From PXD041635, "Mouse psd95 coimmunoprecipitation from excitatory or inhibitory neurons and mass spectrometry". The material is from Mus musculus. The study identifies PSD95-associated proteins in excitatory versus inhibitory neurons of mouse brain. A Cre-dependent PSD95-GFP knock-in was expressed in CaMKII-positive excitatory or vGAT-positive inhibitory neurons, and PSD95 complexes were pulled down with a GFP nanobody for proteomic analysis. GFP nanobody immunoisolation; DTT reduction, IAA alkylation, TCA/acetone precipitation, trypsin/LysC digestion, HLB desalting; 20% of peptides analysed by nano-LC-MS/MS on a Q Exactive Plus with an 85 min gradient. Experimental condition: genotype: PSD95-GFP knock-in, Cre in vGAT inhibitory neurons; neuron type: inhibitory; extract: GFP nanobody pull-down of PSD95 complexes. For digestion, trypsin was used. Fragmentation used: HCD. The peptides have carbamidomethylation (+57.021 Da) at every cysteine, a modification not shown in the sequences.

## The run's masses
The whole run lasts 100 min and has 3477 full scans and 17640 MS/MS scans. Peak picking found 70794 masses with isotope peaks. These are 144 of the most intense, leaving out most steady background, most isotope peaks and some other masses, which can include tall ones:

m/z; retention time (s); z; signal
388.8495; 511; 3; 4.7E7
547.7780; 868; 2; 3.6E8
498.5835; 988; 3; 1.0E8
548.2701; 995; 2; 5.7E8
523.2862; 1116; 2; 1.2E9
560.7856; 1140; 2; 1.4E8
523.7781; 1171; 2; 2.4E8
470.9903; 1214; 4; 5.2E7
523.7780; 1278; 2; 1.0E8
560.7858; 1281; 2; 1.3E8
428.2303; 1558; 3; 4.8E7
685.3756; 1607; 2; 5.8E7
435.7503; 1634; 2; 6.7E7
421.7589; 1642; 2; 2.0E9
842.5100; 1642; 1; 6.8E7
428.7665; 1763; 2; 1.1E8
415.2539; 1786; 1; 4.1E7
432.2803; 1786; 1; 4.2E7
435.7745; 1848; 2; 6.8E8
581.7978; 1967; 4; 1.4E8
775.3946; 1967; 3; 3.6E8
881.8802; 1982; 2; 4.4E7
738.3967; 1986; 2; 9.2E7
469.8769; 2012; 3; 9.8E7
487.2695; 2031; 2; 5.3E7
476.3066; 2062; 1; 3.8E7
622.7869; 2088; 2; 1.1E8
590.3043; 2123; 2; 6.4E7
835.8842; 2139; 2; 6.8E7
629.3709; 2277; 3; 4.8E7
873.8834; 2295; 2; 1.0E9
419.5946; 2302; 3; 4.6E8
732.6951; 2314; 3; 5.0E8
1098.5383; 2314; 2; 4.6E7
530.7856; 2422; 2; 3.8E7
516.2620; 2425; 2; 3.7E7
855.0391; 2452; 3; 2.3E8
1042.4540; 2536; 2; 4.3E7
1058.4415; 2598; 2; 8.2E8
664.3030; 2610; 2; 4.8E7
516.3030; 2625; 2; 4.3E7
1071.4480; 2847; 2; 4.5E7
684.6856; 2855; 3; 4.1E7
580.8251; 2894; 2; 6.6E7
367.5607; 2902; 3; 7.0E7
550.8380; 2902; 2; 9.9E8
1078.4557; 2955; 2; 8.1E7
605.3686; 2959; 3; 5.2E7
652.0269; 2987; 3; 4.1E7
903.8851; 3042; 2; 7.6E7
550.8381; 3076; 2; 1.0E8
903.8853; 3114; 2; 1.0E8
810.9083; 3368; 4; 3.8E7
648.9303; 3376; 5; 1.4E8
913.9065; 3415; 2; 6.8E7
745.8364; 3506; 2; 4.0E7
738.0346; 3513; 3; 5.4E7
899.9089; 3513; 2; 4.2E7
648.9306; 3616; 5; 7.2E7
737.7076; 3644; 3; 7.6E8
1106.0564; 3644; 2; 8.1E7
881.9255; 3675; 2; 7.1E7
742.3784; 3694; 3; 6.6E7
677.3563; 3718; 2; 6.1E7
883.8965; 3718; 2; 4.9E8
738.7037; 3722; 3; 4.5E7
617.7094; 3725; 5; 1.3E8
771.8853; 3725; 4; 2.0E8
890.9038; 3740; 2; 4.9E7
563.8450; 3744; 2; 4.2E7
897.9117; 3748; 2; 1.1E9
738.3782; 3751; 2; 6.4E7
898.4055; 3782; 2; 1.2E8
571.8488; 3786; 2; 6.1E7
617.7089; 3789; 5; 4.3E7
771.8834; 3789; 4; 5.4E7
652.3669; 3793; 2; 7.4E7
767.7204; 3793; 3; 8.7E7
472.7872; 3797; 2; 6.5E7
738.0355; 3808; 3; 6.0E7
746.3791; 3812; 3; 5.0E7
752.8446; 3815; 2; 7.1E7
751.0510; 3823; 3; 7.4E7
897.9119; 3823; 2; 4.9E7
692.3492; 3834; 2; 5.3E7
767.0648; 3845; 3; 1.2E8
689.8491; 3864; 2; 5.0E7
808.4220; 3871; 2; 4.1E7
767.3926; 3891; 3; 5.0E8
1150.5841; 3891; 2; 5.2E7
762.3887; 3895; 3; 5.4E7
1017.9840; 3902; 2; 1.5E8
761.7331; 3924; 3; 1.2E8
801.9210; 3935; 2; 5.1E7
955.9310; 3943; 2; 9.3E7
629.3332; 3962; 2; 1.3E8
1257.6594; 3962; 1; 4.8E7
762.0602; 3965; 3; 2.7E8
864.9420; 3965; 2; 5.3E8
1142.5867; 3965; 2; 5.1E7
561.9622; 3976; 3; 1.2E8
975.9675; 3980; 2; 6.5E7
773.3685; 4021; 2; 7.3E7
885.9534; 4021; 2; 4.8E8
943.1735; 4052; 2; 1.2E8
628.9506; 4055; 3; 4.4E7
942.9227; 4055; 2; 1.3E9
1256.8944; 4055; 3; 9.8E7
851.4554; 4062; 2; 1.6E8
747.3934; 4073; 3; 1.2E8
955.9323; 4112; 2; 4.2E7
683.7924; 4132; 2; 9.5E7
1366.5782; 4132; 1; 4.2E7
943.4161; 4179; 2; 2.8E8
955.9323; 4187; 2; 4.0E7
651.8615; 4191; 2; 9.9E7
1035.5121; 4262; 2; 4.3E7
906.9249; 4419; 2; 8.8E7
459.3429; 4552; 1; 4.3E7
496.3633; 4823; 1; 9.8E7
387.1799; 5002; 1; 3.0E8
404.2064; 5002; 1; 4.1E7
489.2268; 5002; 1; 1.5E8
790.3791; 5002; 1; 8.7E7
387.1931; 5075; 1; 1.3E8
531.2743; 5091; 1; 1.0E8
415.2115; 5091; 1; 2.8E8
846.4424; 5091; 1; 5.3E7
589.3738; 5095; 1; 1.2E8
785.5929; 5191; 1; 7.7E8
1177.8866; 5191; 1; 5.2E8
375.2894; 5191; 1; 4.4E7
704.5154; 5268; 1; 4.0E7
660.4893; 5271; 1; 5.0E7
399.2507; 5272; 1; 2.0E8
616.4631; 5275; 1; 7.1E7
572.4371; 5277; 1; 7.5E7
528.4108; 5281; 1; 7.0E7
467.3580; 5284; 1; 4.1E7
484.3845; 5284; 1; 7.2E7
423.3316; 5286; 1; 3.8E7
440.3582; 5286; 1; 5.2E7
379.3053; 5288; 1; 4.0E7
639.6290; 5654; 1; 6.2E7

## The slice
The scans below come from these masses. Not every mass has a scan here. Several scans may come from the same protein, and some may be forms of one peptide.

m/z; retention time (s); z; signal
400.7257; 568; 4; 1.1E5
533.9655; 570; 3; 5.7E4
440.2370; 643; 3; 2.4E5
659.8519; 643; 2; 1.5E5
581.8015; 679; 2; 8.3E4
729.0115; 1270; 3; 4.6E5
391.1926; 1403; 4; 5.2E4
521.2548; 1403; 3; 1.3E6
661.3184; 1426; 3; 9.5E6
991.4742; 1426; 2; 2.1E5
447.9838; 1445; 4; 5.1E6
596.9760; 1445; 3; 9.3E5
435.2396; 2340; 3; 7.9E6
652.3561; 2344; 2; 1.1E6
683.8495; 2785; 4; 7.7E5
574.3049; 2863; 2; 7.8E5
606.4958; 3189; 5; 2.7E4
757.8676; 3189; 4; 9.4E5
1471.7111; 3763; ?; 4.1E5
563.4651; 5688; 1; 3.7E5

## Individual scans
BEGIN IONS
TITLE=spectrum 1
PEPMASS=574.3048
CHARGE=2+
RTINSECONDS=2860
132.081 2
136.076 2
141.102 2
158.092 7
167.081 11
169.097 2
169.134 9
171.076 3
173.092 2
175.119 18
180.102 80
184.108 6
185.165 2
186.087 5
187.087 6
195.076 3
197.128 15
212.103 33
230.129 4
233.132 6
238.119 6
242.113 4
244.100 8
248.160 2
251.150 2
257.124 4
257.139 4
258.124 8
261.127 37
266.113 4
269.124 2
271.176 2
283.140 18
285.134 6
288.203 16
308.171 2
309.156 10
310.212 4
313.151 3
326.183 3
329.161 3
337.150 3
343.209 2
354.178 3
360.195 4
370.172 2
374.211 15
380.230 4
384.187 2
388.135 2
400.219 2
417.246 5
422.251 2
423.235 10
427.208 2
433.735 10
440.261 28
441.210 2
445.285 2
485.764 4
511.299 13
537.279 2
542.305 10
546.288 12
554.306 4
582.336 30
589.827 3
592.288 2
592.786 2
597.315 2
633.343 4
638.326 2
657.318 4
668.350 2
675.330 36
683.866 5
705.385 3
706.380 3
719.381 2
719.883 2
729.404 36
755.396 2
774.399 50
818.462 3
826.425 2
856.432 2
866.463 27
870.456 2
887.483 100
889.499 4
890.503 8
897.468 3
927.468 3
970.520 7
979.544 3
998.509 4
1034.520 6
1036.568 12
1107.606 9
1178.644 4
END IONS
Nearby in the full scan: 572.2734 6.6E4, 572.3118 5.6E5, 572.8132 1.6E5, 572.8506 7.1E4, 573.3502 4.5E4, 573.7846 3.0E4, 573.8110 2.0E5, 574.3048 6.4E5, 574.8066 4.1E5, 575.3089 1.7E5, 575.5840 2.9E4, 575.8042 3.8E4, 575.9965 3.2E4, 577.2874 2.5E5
Sequences that fit:
- LM[Oxidation]LVEEELR, 0.99
Protein: Ras/Rap GTPase-activating protein SynGAP (Syngap1, F6SEU4)
Peak annotations: y1 175.12 | y2 288.20 | y3 417.25 | y4 546.29 | y5 675.33 | y6 774.40 | y7 887.48 | y8 1034.52 | b2 261.13 | b3 374.21 | y1-NH3 158.09 | y2-NH3 271.18 | y3-NH3 400.22 | y5-H2O 657.32 | y5-H2O++ 329.16 | y7-NH3 870.46 | y8-CH4SO 970.52 | b2-CH4SO 197.13 | b3-CH4SO 310.21 | a2 233.13 | p-CH4SO++ 542.31 | M[Oxidation]LV internal 360.20 | EEE internal 388.14

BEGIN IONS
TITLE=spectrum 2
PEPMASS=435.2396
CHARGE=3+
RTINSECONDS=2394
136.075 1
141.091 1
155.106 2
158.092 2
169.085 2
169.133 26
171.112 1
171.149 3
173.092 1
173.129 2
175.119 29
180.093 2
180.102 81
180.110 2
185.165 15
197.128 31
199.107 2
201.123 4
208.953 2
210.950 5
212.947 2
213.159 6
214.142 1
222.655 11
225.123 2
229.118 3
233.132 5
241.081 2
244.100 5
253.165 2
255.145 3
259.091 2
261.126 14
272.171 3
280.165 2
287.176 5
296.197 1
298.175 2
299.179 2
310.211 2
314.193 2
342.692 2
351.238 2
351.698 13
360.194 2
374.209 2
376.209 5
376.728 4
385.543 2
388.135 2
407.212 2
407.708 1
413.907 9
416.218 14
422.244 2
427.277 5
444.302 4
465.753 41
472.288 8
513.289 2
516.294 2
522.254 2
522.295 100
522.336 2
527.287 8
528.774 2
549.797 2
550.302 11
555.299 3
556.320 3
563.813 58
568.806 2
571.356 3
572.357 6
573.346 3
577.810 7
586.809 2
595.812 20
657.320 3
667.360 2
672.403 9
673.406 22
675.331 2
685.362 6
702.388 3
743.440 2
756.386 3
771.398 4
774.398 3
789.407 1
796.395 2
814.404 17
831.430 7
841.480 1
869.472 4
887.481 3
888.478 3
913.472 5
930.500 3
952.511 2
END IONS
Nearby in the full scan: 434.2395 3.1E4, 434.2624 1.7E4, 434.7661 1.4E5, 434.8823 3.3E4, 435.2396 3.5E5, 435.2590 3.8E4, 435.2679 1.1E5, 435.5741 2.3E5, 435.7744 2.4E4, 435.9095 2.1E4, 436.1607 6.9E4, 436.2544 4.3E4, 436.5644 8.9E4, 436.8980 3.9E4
Relative to scan 1, this peptide measures about 156.10 Da heavier. Recurring here: that scan's b2, b3 and y1. Moved by the same mass: scan 1's y2 to 444.30 (y3 here), y3 to 573.35 (y4 here), y4 to 702.39 (y5 here), y5 to 831.43 (y6 here), y6 to 930.50 (y7 here).
Sequences that fit:
- LM[Oxidation]LVEEELRR, 0.99
Protein: Ras/Rap GTPase-activating protein SynGAP (Syngap1, F6SEU4)
Peak annotations: y1 175.12 | y3 444.30 | y3++ 222.66 | y4 573.35 | y4++ 287.18 | y5 702.39 | y5++ 351.70 | y6 831.43 | y6++ 416.22 | y7 930.50 | y7++ 465.75 | y8++ 522.30 | y9++ 595.81 | b2 261.13 | b3 374.21 | y1-NH3 158.09 | y2-NH3 314.19 | y3-NH3 427.28 | y3-NH3++ 214.14 | y4-NH3 556.32 | y5-NH3 685.36 | y5-H2O++ 342.69 | y6-NH3 814.40 | y6-H2O++ 407.21 | y6-NH3++ 407.71 | y7-NH3 913.47 | y8-H2O++ 513.29 | y9-CH4SO++ 563.81 | y9-H2O++ 586.81 | b2-CH4SO 197.13 | b3-CH4SO 310.21 | a2 233.13 | p-CH4SO+++ 413.91 | LV-CO internal 185.17 | VE-CO internal 201.12 | LV internal 213.16 | VE internal 229.12 | EE-H2O internal 241.08 | EE internal 259.09 | M[Oxidation]LV internal 360.19 | EEE internal 388.14

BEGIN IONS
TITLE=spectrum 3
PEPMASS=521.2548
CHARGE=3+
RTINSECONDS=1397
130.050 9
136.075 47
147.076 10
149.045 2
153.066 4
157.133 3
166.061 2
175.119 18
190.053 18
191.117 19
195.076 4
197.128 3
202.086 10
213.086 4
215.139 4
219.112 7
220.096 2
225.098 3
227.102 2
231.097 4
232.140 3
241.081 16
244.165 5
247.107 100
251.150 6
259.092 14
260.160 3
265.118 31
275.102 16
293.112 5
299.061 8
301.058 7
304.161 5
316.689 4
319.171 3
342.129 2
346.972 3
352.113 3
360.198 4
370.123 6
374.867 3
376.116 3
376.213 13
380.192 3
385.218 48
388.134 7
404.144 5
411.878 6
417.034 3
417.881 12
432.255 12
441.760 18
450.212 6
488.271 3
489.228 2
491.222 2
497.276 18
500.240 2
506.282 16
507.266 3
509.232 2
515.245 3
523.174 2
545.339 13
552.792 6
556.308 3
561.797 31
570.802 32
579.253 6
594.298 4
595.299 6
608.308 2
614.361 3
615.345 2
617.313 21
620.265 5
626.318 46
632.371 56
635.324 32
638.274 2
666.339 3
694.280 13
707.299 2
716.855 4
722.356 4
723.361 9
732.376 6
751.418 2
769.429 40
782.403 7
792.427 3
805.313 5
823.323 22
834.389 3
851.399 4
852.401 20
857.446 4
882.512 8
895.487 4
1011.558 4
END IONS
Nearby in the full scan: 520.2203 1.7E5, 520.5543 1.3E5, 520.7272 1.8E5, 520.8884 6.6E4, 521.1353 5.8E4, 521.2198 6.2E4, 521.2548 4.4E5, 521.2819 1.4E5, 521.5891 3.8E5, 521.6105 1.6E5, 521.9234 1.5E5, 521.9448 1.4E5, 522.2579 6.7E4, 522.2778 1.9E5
Sequences that fit:
- EYEEEIHSLKER, 0.99
Protein: Ras/Rap GTPase-activating protein SynGAP (Syngap1, F6SEU4)
Peak annotations: y1 175.12 | y2 304.16 | y3 432.26 | y4 545.34 | y5 632.37 | y5++ 316.69 | y6 769.43 | y6++ 385.22 | y7 882.51 | y7++ 441.76 | y8 1011.56 | y8++ 506.28 | y9++ 570.80 | y10++ 635.32 | y11++ 716.86 | b2 293.11 | y5-H2O 614.36 | y5-NH3 615.35 | y6-H2O 751.42 | y6-H2O++ 376.21 | y8-H2O++ 497.28 | y9-H2O++ 561.80 | y10-H2O++ 626.32 | b2-H2O 275.10 | b3-H2O 404.14 | a2 265.12 | p-H2O+++ 515.25 | HS internal 225.10 | EE-CO internal 231.10 | EE-H2O internal 241.08 | IH internal 251.15 | EE internal 259.09 | EEE-H2O internal 370.12 | EIH internal 380.19 | EEE internal 388.13 | EEIH internal 509.23 | Y immonium 136.08

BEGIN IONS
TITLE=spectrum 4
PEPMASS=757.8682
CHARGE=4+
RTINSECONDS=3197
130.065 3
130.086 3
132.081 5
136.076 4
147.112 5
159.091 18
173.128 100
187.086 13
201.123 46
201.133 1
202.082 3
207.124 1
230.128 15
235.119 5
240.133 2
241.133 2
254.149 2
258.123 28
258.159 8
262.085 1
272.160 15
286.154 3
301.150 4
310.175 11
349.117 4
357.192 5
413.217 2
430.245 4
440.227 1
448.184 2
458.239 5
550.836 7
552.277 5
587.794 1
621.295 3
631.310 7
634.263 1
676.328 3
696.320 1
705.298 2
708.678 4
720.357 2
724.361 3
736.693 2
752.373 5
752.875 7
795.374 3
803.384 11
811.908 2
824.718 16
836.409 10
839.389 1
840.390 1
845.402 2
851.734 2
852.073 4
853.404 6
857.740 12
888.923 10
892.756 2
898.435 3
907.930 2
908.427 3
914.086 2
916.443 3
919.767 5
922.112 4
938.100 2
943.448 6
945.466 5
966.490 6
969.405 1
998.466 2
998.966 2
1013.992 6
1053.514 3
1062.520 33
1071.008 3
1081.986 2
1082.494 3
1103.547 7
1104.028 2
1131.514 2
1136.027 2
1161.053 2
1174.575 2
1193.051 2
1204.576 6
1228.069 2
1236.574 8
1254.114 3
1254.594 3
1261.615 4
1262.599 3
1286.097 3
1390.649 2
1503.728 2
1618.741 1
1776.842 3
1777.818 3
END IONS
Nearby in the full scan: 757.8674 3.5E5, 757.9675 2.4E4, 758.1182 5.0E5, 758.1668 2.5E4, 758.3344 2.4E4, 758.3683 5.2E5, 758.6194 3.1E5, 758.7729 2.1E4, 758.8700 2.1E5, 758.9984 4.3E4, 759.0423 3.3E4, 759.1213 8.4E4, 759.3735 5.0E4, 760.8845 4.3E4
Sequences that fit:
- TVAWVSNM[Oxidation]PHLSADIESAHIEREEYK, 0.99
Protein: Ras/Rap GTPase-activating protein SynGAP (Syngap1, F6SEU4)
Peak annotations: y1 147.11 | y2 310.18 | y5 724.36 | y6 853.40 | y7 966.49 | y8 1103.55 | y8++ 552.28 | y9 1174.58 | y9++ 587.79 | y10 1261.62 | y10++ 631.31 | y11 1390.65 | y12 1503.73 | y12++ 752.37 | y14++ 845.40 | y15 1776.84 | y15++ 888.92 | y16++ 945.47 | y17++ 1013.99 | y17+++ 676.33 | y18++ 1062.52 | y18+++ 708.68 | y19++ 1136.03 | y20++ 1193.05 | y21++ 1236.57 | y21+++ 824.72 | y22++ 1286.10 | y22+++ 857.74 | y23+++ 919.77 | y24+++ 943.45 | b2 201.12 | b3 272.16 | b4 458.24 | y1-NH3 130.09 | y14-H2O++ 836.41 | y18-H2O++ 1053.51 | y20-CH4SO++ 1161.05 | y21-CH4SO++ 1204.58 | y21-NH3++ 1228.07 | y22-CH4SO++ 1254.11 | b3-H2O 254.15 | b4-H2O 440.23 | a2 173.13 | a4 430.25 | SN internal 202.08 | PH-CO internal 207.12 | AW-CO internal 230.13 | PH internal 235.12 | AW internal 258.12 | WV-CO internal 258.16 | NM[Oxidation] internal 262.09 | WV internal 286.15 | VSN internal 301.15 | SNM[Oxidation] internal 349.12 | VAW internal 357.19 | VSNM[Oxidation] internal 448.18 | PHLSAD internal 621.30 | Y immonium 136.08 | W immonium 159.09 | y12++ isotope 752.88

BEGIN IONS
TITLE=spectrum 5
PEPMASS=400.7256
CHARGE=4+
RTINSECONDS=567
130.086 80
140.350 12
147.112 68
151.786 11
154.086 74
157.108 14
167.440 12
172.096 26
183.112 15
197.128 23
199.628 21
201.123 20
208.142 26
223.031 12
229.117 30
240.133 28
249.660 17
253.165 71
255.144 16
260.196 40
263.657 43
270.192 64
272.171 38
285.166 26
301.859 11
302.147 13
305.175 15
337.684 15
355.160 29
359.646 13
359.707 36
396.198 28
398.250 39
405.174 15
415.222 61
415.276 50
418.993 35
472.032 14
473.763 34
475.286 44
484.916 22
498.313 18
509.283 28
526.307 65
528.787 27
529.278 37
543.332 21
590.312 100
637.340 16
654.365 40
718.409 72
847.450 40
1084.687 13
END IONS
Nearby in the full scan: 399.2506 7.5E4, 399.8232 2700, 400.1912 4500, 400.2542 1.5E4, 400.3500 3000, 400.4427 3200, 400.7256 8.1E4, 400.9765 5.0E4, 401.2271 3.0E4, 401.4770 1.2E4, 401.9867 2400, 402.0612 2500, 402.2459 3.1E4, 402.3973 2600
Sequences that fit:
- LRQQQVEKDSQIK, 0.99
Protein: Ras/Rap GTPase-activating protein SynGAP (Syngap1, F6SEU4)
Peak annotations: y1 147.11 | y2 260.20 | y4 475.29 | y5 590.31 | y6 718.41 | y6++ 359.71 | y7 847.45 | y8++ 473.76 | b2 270.19 | b3 398.25 | b3++ 199.63 | b4 526.31 | b4++ 263.66 | b5 654.37 | y1-NH3 130.09 | y7-H2O++ 415.22 | y9-H2O++ 528.79 | y9-NH3++ 529.28 | b2-NH3 253.17 | b4-NH3 509.28 | b4-NH3++ 255.14 | b5-NH3 637.34 | a4 498.31 | VE-CO internal 201.12 | VE internal 229.12 | RQ internal 285.17

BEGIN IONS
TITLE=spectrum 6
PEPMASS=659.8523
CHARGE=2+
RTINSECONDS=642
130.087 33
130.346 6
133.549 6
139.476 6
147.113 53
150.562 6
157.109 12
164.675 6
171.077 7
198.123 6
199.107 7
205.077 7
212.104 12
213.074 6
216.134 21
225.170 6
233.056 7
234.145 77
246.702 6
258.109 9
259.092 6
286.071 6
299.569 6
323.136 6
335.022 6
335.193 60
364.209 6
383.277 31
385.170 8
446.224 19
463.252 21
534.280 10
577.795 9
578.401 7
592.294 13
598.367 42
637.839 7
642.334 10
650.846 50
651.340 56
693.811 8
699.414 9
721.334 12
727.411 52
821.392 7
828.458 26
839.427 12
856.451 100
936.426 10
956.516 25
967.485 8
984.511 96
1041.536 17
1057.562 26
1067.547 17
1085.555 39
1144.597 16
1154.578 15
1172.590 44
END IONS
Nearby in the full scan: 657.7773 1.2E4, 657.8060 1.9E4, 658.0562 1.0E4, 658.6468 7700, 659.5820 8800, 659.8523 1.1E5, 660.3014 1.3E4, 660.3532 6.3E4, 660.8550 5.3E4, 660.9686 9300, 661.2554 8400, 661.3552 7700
Sequences that fit:
- RLLSQEEQTSK, 0.99
Protein: Ras/Rap GTPase-activating protein SynGAP (Syngap1, F6SEU4)
Peak annotations: y1 147.11 | y2 234.15 | y3 335.19 | y4 463.25 | y5 592.29 | y6 721.33 | y8 936.43 | b3 383.28 | b5 598.37 | b6 727.41 | b6++ 364.21 | b7 856.45 | b8 984.51 | b9 1085.56 | b10 1172.59 | y1-NH3 130.09 | y2-H2O 216.13 | y4-NH3 446.22 | b7-NH3 839.43 | b8-NH3 967.49 | b9-H2O 1067.55 | b9-H2O++ 534.28 | b10-H2O 1154.58 | b10-H2O++ 577.80 | a6 699.41 | a7 828.46 | a8 956.52 | a9 1057.56 | a10 1144.60 | p-H2O++ 650.85 | p-NH3++ 651.34 | QE internal 258.11 | EE internal 259.09

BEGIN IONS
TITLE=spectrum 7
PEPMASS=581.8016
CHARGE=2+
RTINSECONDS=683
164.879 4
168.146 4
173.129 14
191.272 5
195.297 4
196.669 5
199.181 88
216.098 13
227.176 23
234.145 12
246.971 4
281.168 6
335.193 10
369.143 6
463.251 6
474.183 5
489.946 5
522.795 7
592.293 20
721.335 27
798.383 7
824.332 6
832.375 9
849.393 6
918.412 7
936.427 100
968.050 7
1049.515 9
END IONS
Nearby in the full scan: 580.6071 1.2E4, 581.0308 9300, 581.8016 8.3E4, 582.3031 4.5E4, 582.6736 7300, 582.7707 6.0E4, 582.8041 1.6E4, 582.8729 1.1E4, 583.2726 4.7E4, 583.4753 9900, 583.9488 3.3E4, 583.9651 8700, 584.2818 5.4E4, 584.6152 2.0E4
Against scan 6, this peptide measures about 156.10 Da lighter. Recurring here: that scan's y2, y3, y4, y5, y6 and y8. Shifted by that mass: that scan's b3 to 227.18 (b2 here).
Sequences that fit:
- LLSQEEQTSK, 0.99
Protein: Ras/Rap GTPase-activating protein SynGAP (Syngap1, F6SEU4)
Peak annotations: y2 234.15 | y3 335.19 | y4 463.25 | y5 592.29 | y6 721.34 | y7 849.39 | y8 936.43 | y9 1049.52 | b2 227.18 | y7-NH3 832.38 | y8-H2O 918.41 | a2 199.18 | SQ internal 216.10 | SQEE internal 474.18

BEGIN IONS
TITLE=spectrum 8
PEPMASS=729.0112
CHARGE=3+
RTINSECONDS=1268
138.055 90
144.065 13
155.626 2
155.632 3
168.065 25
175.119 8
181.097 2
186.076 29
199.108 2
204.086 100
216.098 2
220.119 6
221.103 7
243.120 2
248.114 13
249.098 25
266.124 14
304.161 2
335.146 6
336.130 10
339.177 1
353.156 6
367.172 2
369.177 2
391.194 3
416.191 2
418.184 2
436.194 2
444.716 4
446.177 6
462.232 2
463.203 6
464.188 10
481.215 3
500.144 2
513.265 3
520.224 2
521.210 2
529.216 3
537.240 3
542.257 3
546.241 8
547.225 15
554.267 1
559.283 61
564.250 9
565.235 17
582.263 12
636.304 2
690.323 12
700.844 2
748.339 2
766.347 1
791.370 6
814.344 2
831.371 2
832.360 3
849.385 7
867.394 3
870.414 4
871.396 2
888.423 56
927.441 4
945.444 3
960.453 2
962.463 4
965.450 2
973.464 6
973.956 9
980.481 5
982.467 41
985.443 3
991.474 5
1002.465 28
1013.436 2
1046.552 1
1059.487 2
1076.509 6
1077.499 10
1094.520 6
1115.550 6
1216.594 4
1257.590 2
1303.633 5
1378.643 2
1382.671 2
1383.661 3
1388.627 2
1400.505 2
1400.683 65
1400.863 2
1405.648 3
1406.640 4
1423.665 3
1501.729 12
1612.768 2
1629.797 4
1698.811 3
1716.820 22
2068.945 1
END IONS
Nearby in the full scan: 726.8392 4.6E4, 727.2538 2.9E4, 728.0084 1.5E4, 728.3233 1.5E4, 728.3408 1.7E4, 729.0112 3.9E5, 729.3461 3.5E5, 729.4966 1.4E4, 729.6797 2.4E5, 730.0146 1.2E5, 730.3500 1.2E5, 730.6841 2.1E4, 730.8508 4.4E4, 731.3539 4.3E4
Sequences that fit:
- QHSQTPSTLNPTMPASER with O-linked sugar of composition HexNAc1 (+203.079 Da); the site is not settled, 0.90
Protein: Ras/Rap GTPase-activating protein SynGAP (Syngap1, F6SEU4)
Peak annotations: y1 175.12 | y2 304.16 | y3 391.19 | y4 462.23 | y5 559.28 | y6 690.32 | y7 791.37 | y8 888.42 | y8++ 444.72 | y9 1002.47 | y10 1115.55 | y11 1216.59 | y12 1303.63 | y13 1400.68 | y13++ 700.84 | y14 1501.73 | y15 1629.80 | y16 1716.82 | y17++ 927.44 | b2 266.12 | b3 353.16 | b4 481.22 | b5 582.26 | b7 766.35 | b8 867.39 | b9 980.48 | b10 1094.52 | b13 1423.67 | y5-NH3 542.26 | y8-H2O 870.41 | y8-NH3 871.40 | y9-NH3 985.44 | y13-H2O 1382.67 | y13-NH3 1383.66 | y15-NH3 1612.77 | y16-H2O 1698.81 | b2-H2O 248.11 | b2-NH3 249.10 | b3-H2O 335.15 | b3-NH3 336.13 | b4-H2O 463.20 | b4-NH3 464.19 | b5-H2O 564.25 | b5-NH3 565.24 | b7-H2O 748.34 | b8-H2O 849.39 | b9-H2O 962.46 | b10-H2O 1076.51 | b10-NH3 1077.50 | b13-H2O 1405.65 | b13-NH3 1406.64 | a5 554.27 | HexNAc fragment oxonium 138.06 | HexNAc fragment oxonium 144.07 | HexNAc-2H2O oxonium 168.07 | HexNAc-H2O oxonium 186.08 | HexNAc oxonium 204.09 | Y0++ 991.47 | TP-H2O internal 181.10 | TP internal 199.11 | SQ internal 216.10 | PSTLN internal 513.27

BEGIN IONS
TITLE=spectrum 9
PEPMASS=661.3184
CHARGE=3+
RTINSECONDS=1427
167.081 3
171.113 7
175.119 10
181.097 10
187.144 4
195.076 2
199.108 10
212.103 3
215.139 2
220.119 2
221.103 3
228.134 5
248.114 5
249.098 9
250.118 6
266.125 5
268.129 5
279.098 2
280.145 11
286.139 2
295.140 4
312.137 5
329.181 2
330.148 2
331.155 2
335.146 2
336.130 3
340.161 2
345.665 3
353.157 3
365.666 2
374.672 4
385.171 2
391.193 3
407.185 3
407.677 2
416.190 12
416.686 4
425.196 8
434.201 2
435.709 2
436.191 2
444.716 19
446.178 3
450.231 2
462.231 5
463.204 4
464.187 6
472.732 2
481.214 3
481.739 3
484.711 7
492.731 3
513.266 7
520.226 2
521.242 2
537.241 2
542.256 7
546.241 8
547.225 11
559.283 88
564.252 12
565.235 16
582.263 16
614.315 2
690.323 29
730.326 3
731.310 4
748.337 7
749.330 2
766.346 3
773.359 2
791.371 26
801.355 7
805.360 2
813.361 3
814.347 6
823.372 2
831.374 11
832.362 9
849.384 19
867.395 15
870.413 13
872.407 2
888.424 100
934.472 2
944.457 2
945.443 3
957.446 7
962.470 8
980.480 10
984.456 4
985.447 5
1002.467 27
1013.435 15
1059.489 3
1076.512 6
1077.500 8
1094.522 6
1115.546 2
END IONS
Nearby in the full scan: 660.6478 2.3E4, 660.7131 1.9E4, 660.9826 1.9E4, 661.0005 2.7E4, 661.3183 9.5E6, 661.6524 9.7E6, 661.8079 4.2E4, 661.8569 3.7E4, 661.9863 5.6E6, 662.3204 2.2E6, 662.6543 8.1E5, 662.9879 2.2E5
Sequences that fit:
- QHSQTPSTLNPTMPASER, 0.99
Protein: Ras/Rap GTPase-activating protein SynGAP (Syngap1, F6SEU4)
Peak annotations: y1 175.12 | y3 391.19 | y4 462.23 | y5 559.28 | y5++ 280.15 | y6 690.32 | y6++ 345.67 | y7 791.37 | y8 888.42 | y8++ 444.72 | y9 1002.47 | y10 1115.55 | b2 266.13 | b3 353.16 | b4 481.21 | b5 582.26 | b6++ 340.16 | b7 766.35 | b8 867.40 | b8++ 434.20 | b9 980.48 | b10 1094.52 | y5-NH3 542.26 | y7-H2O 773.36 | y8-H2O 870.41 | y8-H2O++ 435.71 | y9-H2O 984.46 | y9-NH3 985.45 | y9-H2O++ 492.73 | b2-H2O 248.11 | b2-NH3 249.10 | b3-H2O 335.15 | b3-NH3 336.13 | b4-H2O 463.20 | b4-NH3 464.19 | b5-H2O 564.25 | b5-NH3 565.24 | b6-H2O++ 331.16 | b7-H2O 748.34 | b7-H2O++ 374.67 | b8-H2O 849.38 | b8-H2O++ 425.20 | b9-H2O 962.47 | b9-H2O++ 481.74 | b10-H2O 1076.51 | b10-NH3 1077.50 | TP-CO internal 171.11 | TP-H2O internal 181.10 | TL-CO internal 187.14 | TP internal 199.11 | NP internal 212.10 | TL internal 215.14 | LN internal 228.13 | TPS-H2O internal 268.13 | TPS internal 286.14 | PTM-H2O internal 312.14 | TLN internal 329.18 | PTM internal 330.15 | PASE internal 385.17 | PSTLN internal 513.27

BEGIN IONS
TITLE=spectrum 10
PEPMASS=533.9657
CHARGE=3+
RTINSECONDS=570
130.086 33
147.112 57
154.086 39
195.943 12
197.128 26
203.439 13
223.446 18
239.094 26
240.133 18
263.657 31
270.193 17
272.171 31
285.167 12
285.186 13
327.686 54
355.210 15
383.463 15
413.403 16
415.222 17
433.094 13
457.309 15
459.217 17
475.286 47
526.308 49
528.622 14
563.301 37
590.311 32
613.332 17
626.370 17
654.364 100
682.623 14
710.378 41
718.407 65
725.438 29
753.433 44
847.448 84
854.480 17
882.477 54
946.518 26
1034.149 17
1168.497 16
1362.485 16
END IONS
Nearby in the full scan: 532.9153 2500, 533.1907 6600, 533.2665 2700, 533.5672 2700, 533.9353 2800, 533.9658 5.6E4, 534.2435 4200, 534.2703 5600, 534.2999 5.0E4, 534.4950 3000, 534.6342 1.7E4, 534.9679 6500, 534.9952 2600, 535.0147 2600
Same neutral mass as scan 5, at another charge and at about the same time. Shared peaks include scan 5's b4, b4++, b5, y1, y4, y5, y6 and y7.
Sequences that fit:
- LRQQQVEKDSQIK, 0.99
Protein: Ras/Rap GTPase-activating protein SynGAP (Syngap1, F6SEU4)
Peak annotations: y1 147.11 | y4 475.29 | y5 590.31 | y6 718.41 | y7 847.45 | y8 946.52 | b2 270.19 | b4 526.31 | b4++ 263.66 | b5 654.36 | b5++ 327.69 | b6 753.43 | b7 882.48 | b9++ 563.30 | y1-NH3 130.09 | y7-H2O++ 415.22 | a5 626.37 | a6 725.44 | a7 854.48 | RQ internal 285.17 | KDSQ internal 459.22

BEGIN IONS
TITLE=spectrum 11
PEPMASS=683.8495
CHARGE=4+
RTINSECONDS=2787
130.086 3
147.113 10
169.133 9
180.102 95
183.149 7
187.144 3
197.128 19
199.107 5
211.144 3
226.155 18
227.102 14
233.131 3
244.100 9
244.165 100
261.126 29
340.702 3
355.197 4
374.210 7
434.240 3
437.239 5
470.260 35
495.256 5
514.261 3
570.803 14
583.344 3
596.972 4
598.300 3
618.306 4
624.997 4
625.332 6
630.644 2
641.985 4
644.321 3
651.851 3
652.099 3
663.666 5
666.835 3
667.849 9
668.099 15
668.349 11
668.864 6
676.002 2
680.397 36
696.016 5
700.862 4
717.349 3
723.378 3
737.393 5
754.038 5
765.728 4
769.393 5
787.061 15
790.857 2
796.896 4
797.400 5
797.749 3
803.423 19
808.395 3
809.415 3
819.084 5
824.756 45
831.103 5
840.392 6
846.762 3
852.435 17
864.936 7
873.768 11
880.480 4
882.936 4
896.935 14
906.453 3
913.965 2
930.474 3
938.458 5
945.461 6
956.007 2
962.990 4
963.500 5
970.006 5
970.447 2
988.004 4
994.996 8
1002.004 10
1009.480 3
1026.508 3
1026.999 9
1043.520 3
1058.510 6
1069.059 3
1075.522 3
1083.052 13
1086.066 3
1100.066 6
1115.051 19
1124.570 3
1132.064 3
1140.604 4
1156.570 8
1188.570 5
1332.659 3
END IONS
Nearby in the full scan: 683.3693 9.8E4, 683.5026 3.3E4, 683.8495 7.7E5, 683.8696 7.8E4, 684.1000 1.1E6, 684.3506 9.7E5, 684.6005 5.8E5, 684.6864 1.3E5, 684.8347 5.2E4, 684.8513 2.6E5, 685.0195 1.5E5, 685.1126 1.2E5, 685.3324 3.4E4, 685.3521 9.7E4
Sequences that fit:
- LM[Oxidation]LVEEELRRDHPAM[Oxidation]AEPLPEPK, 0.99
Protein: Ras/Rap GTPase-activating protein SynGAP (Syngap1, F6SEU4)
Peak annotations: y1 147.11 | y2 244.17 | y4 470.26 | y5 583.34 | y6 680.40 | y6++ 340.70 | y8 880.48 | y9++ 514.26 | y11++ 598.30 | y12 1332.66 | y12++ 666.84 | y16+++ 625.00 | y19+++ 754.04 | y20+++ 787.06 | y21+++ 824.76 | y22+++ 873.77 | b2 261.13 | b3 374.21 | b11++ 700.86 | b12++ 769.39 | b15+++ 618.31 | b16+++ 641.99 | b17++ 1027.00 | b18++ 1075.52 | b18+++ 717.35 | b19++ 1132.06 | y1-NH3 130.09 | y2-H2O 226.16 | y3-H2O 355.20 | b2-CH4SO 197.13 | a2 233.13 | p-CH4SO++++ 667.85 | PL-CO internal 183.15 | EP-CO internal 199.11 | PL internal 211.14 | EP internal 227.10 | EPLP internal 437.24 | y16+++ isotope 625.33 | p-CH4SO++++ isotope 668.10 | p-CH4SO++++ 2nd isotope 668.35

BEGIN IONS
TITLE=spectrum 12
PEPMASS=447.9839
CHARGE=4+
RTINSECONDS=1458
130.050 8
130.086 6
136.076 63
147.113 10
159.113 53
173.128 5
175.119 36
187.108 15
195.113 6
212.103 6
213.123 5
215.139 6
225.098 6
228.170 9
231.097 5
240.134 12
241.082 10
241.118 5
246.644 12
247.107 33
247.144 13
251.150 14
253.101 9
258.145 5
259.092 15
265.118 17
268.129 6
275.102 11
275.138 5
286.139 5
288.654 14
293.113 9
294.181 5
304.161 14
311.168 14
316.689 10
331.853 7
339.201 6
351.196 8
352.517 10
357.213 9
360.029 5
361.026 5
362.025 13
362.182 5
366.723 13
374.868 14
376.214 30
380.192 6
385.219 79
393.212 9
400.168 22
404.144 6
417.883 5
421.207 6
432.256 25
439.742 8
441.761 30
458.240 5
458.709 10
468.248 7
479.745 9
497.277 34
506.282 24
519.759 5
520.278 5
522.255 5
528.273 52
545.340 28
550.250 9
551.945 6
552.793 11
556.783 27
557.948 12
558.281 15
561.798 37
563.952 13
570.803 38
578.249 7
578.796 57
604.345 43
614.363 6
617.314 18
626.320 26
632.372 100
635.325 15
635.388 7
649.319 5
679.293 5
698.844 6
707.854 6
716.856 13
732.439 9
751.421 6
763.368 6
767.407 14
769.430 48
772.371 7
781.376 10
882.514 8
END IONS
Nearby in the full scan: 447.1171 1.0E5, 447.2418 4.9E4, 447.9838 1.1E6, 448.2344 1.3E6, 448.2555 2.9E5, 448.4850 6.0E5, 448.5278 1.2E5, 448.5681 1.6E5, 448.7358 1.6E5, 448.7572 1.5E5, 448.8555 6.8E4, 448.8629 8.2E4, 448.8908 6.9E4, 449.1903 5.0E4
Compared with scan 3, the neutral mass is about 227.16 Da heavier. Shared peaks include that scan's y6, y6++, y7, y7++, y8++, y9++, y10++ and y11++. Shifted by that mass: that scan's b2 to 520.28 (b4 here).
Sequences that fit:
- VKEYEEEIHSLKER, 0.99
Protein: Ras/Rap GTPase-activating protein SynGAP (Syngap1, F6SEU4)
Peak annotations: y1 175.12 | y2 304.16 | y3 432.26 | y4 545.34 | y5 632.37 | y5++ 316.69 | y6 769.43 | y6++ 385.22 | y7 882.51 | y7++ 441.76 | y8++ 506.28 | y9++ 570.80 | y10++ 635.33 | y11++ 716.86 | y12++ 781.38 | y13+++ 563.95 | b2 228.17 | b3 357.21 | b4 520.28 | b5 649.32 | y5-H2O 614.36 | y6-H2O 751.42 | y6-H2O++ 376.21 | y8-H2O++ 497.28 | y9-H2O++ 561.80 | y10-H2O++ 626.32 | y11-H2O++ 707.85 | y12-H2O++ 772.37 | b3-H2O 339.20 | HS internal 225.10 | EE-CO internal 231.10 | KE-H2O internal 240.13 | EE-H2O internal 241.08 | IH internal 251.15 | KE internal 258.15 | EE internal 259.09 | EY-CO internal 265.12 | EY-H2O internal 275.10 | EY internal 293.11 | EIH-H2O internal 362.18 | EIH internal 380.19 | KEY internal 421.21 | KEYE internal 550.25 | Y immonium 136.08

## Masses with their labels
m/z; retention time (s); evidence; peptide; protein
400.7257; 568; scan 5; LRQQQVEKDSQIK; Syngap1
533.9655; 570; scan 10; LRQQQVEKDSQIK; Syngap1
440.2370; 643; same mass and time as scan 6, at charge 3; RLLSQEEQTSK; Syngap1
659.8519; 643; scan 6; RLLSQEEQTSK; Syngap1
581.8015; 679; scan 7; LLSQEEQTSK; Syngap1
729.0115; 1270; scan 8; QHSQTPSTLNPTMPASER and O-linked sugar of composition HexNAc1 (+203.079 Da), position not fixed by the fragments; Syngap1
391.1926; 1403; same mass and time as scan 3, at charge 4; EYEEEIHSLKER; Syngap1
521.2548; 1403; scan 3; EYEEEIHSLKER; Syngap1
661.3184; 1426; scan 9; QHSQTPSTLNPTMPASER; Syngap1
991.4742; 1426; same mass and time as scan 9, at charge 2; QHSQTPSTLNPTMPASER; Syngap1
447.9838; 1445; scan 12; VKEYEEEIHSLKER; Syngap1
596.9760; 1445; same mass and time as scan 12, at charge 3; VKEYEEEIHSLKER; Syngap1
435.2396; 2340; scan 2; LM[Oxidation]LVEEELRR; Syngap1
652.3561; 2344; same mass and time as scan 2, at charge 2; LM[Oxidation]LVEEELRR; Syngap1
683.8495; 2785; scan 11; LM[Oxidation]LVEEELRRDHPAM[Oxidation]AEPLPEPK; Syngap1
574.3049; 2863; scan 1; LM[Oxidation]LVEEELR; Syngap1
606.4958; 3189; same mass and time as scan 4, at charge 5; TVAWVSNM[Oxidation]PHLSADIESAHIEREEYK; Syngap1
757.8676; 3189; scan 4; TVAWVSNM[Oxidation]PHLSADIESAHIEREEYK; Syngap1
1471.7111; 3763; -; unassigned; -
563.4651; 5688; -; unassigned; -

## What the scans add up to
- Scans 1, 2, 3, 4, 5, 6, 7, 8, 9, 10, 11 and 12: 10 peptides of Ras/Rap GTPase-activating protein SynGAP (Syngap1, F6SEU4). These scans cover residues 1133-1176, 1192-1205, 1219-1229, 1245-1257 and 1263-1285 of its 1340 residues.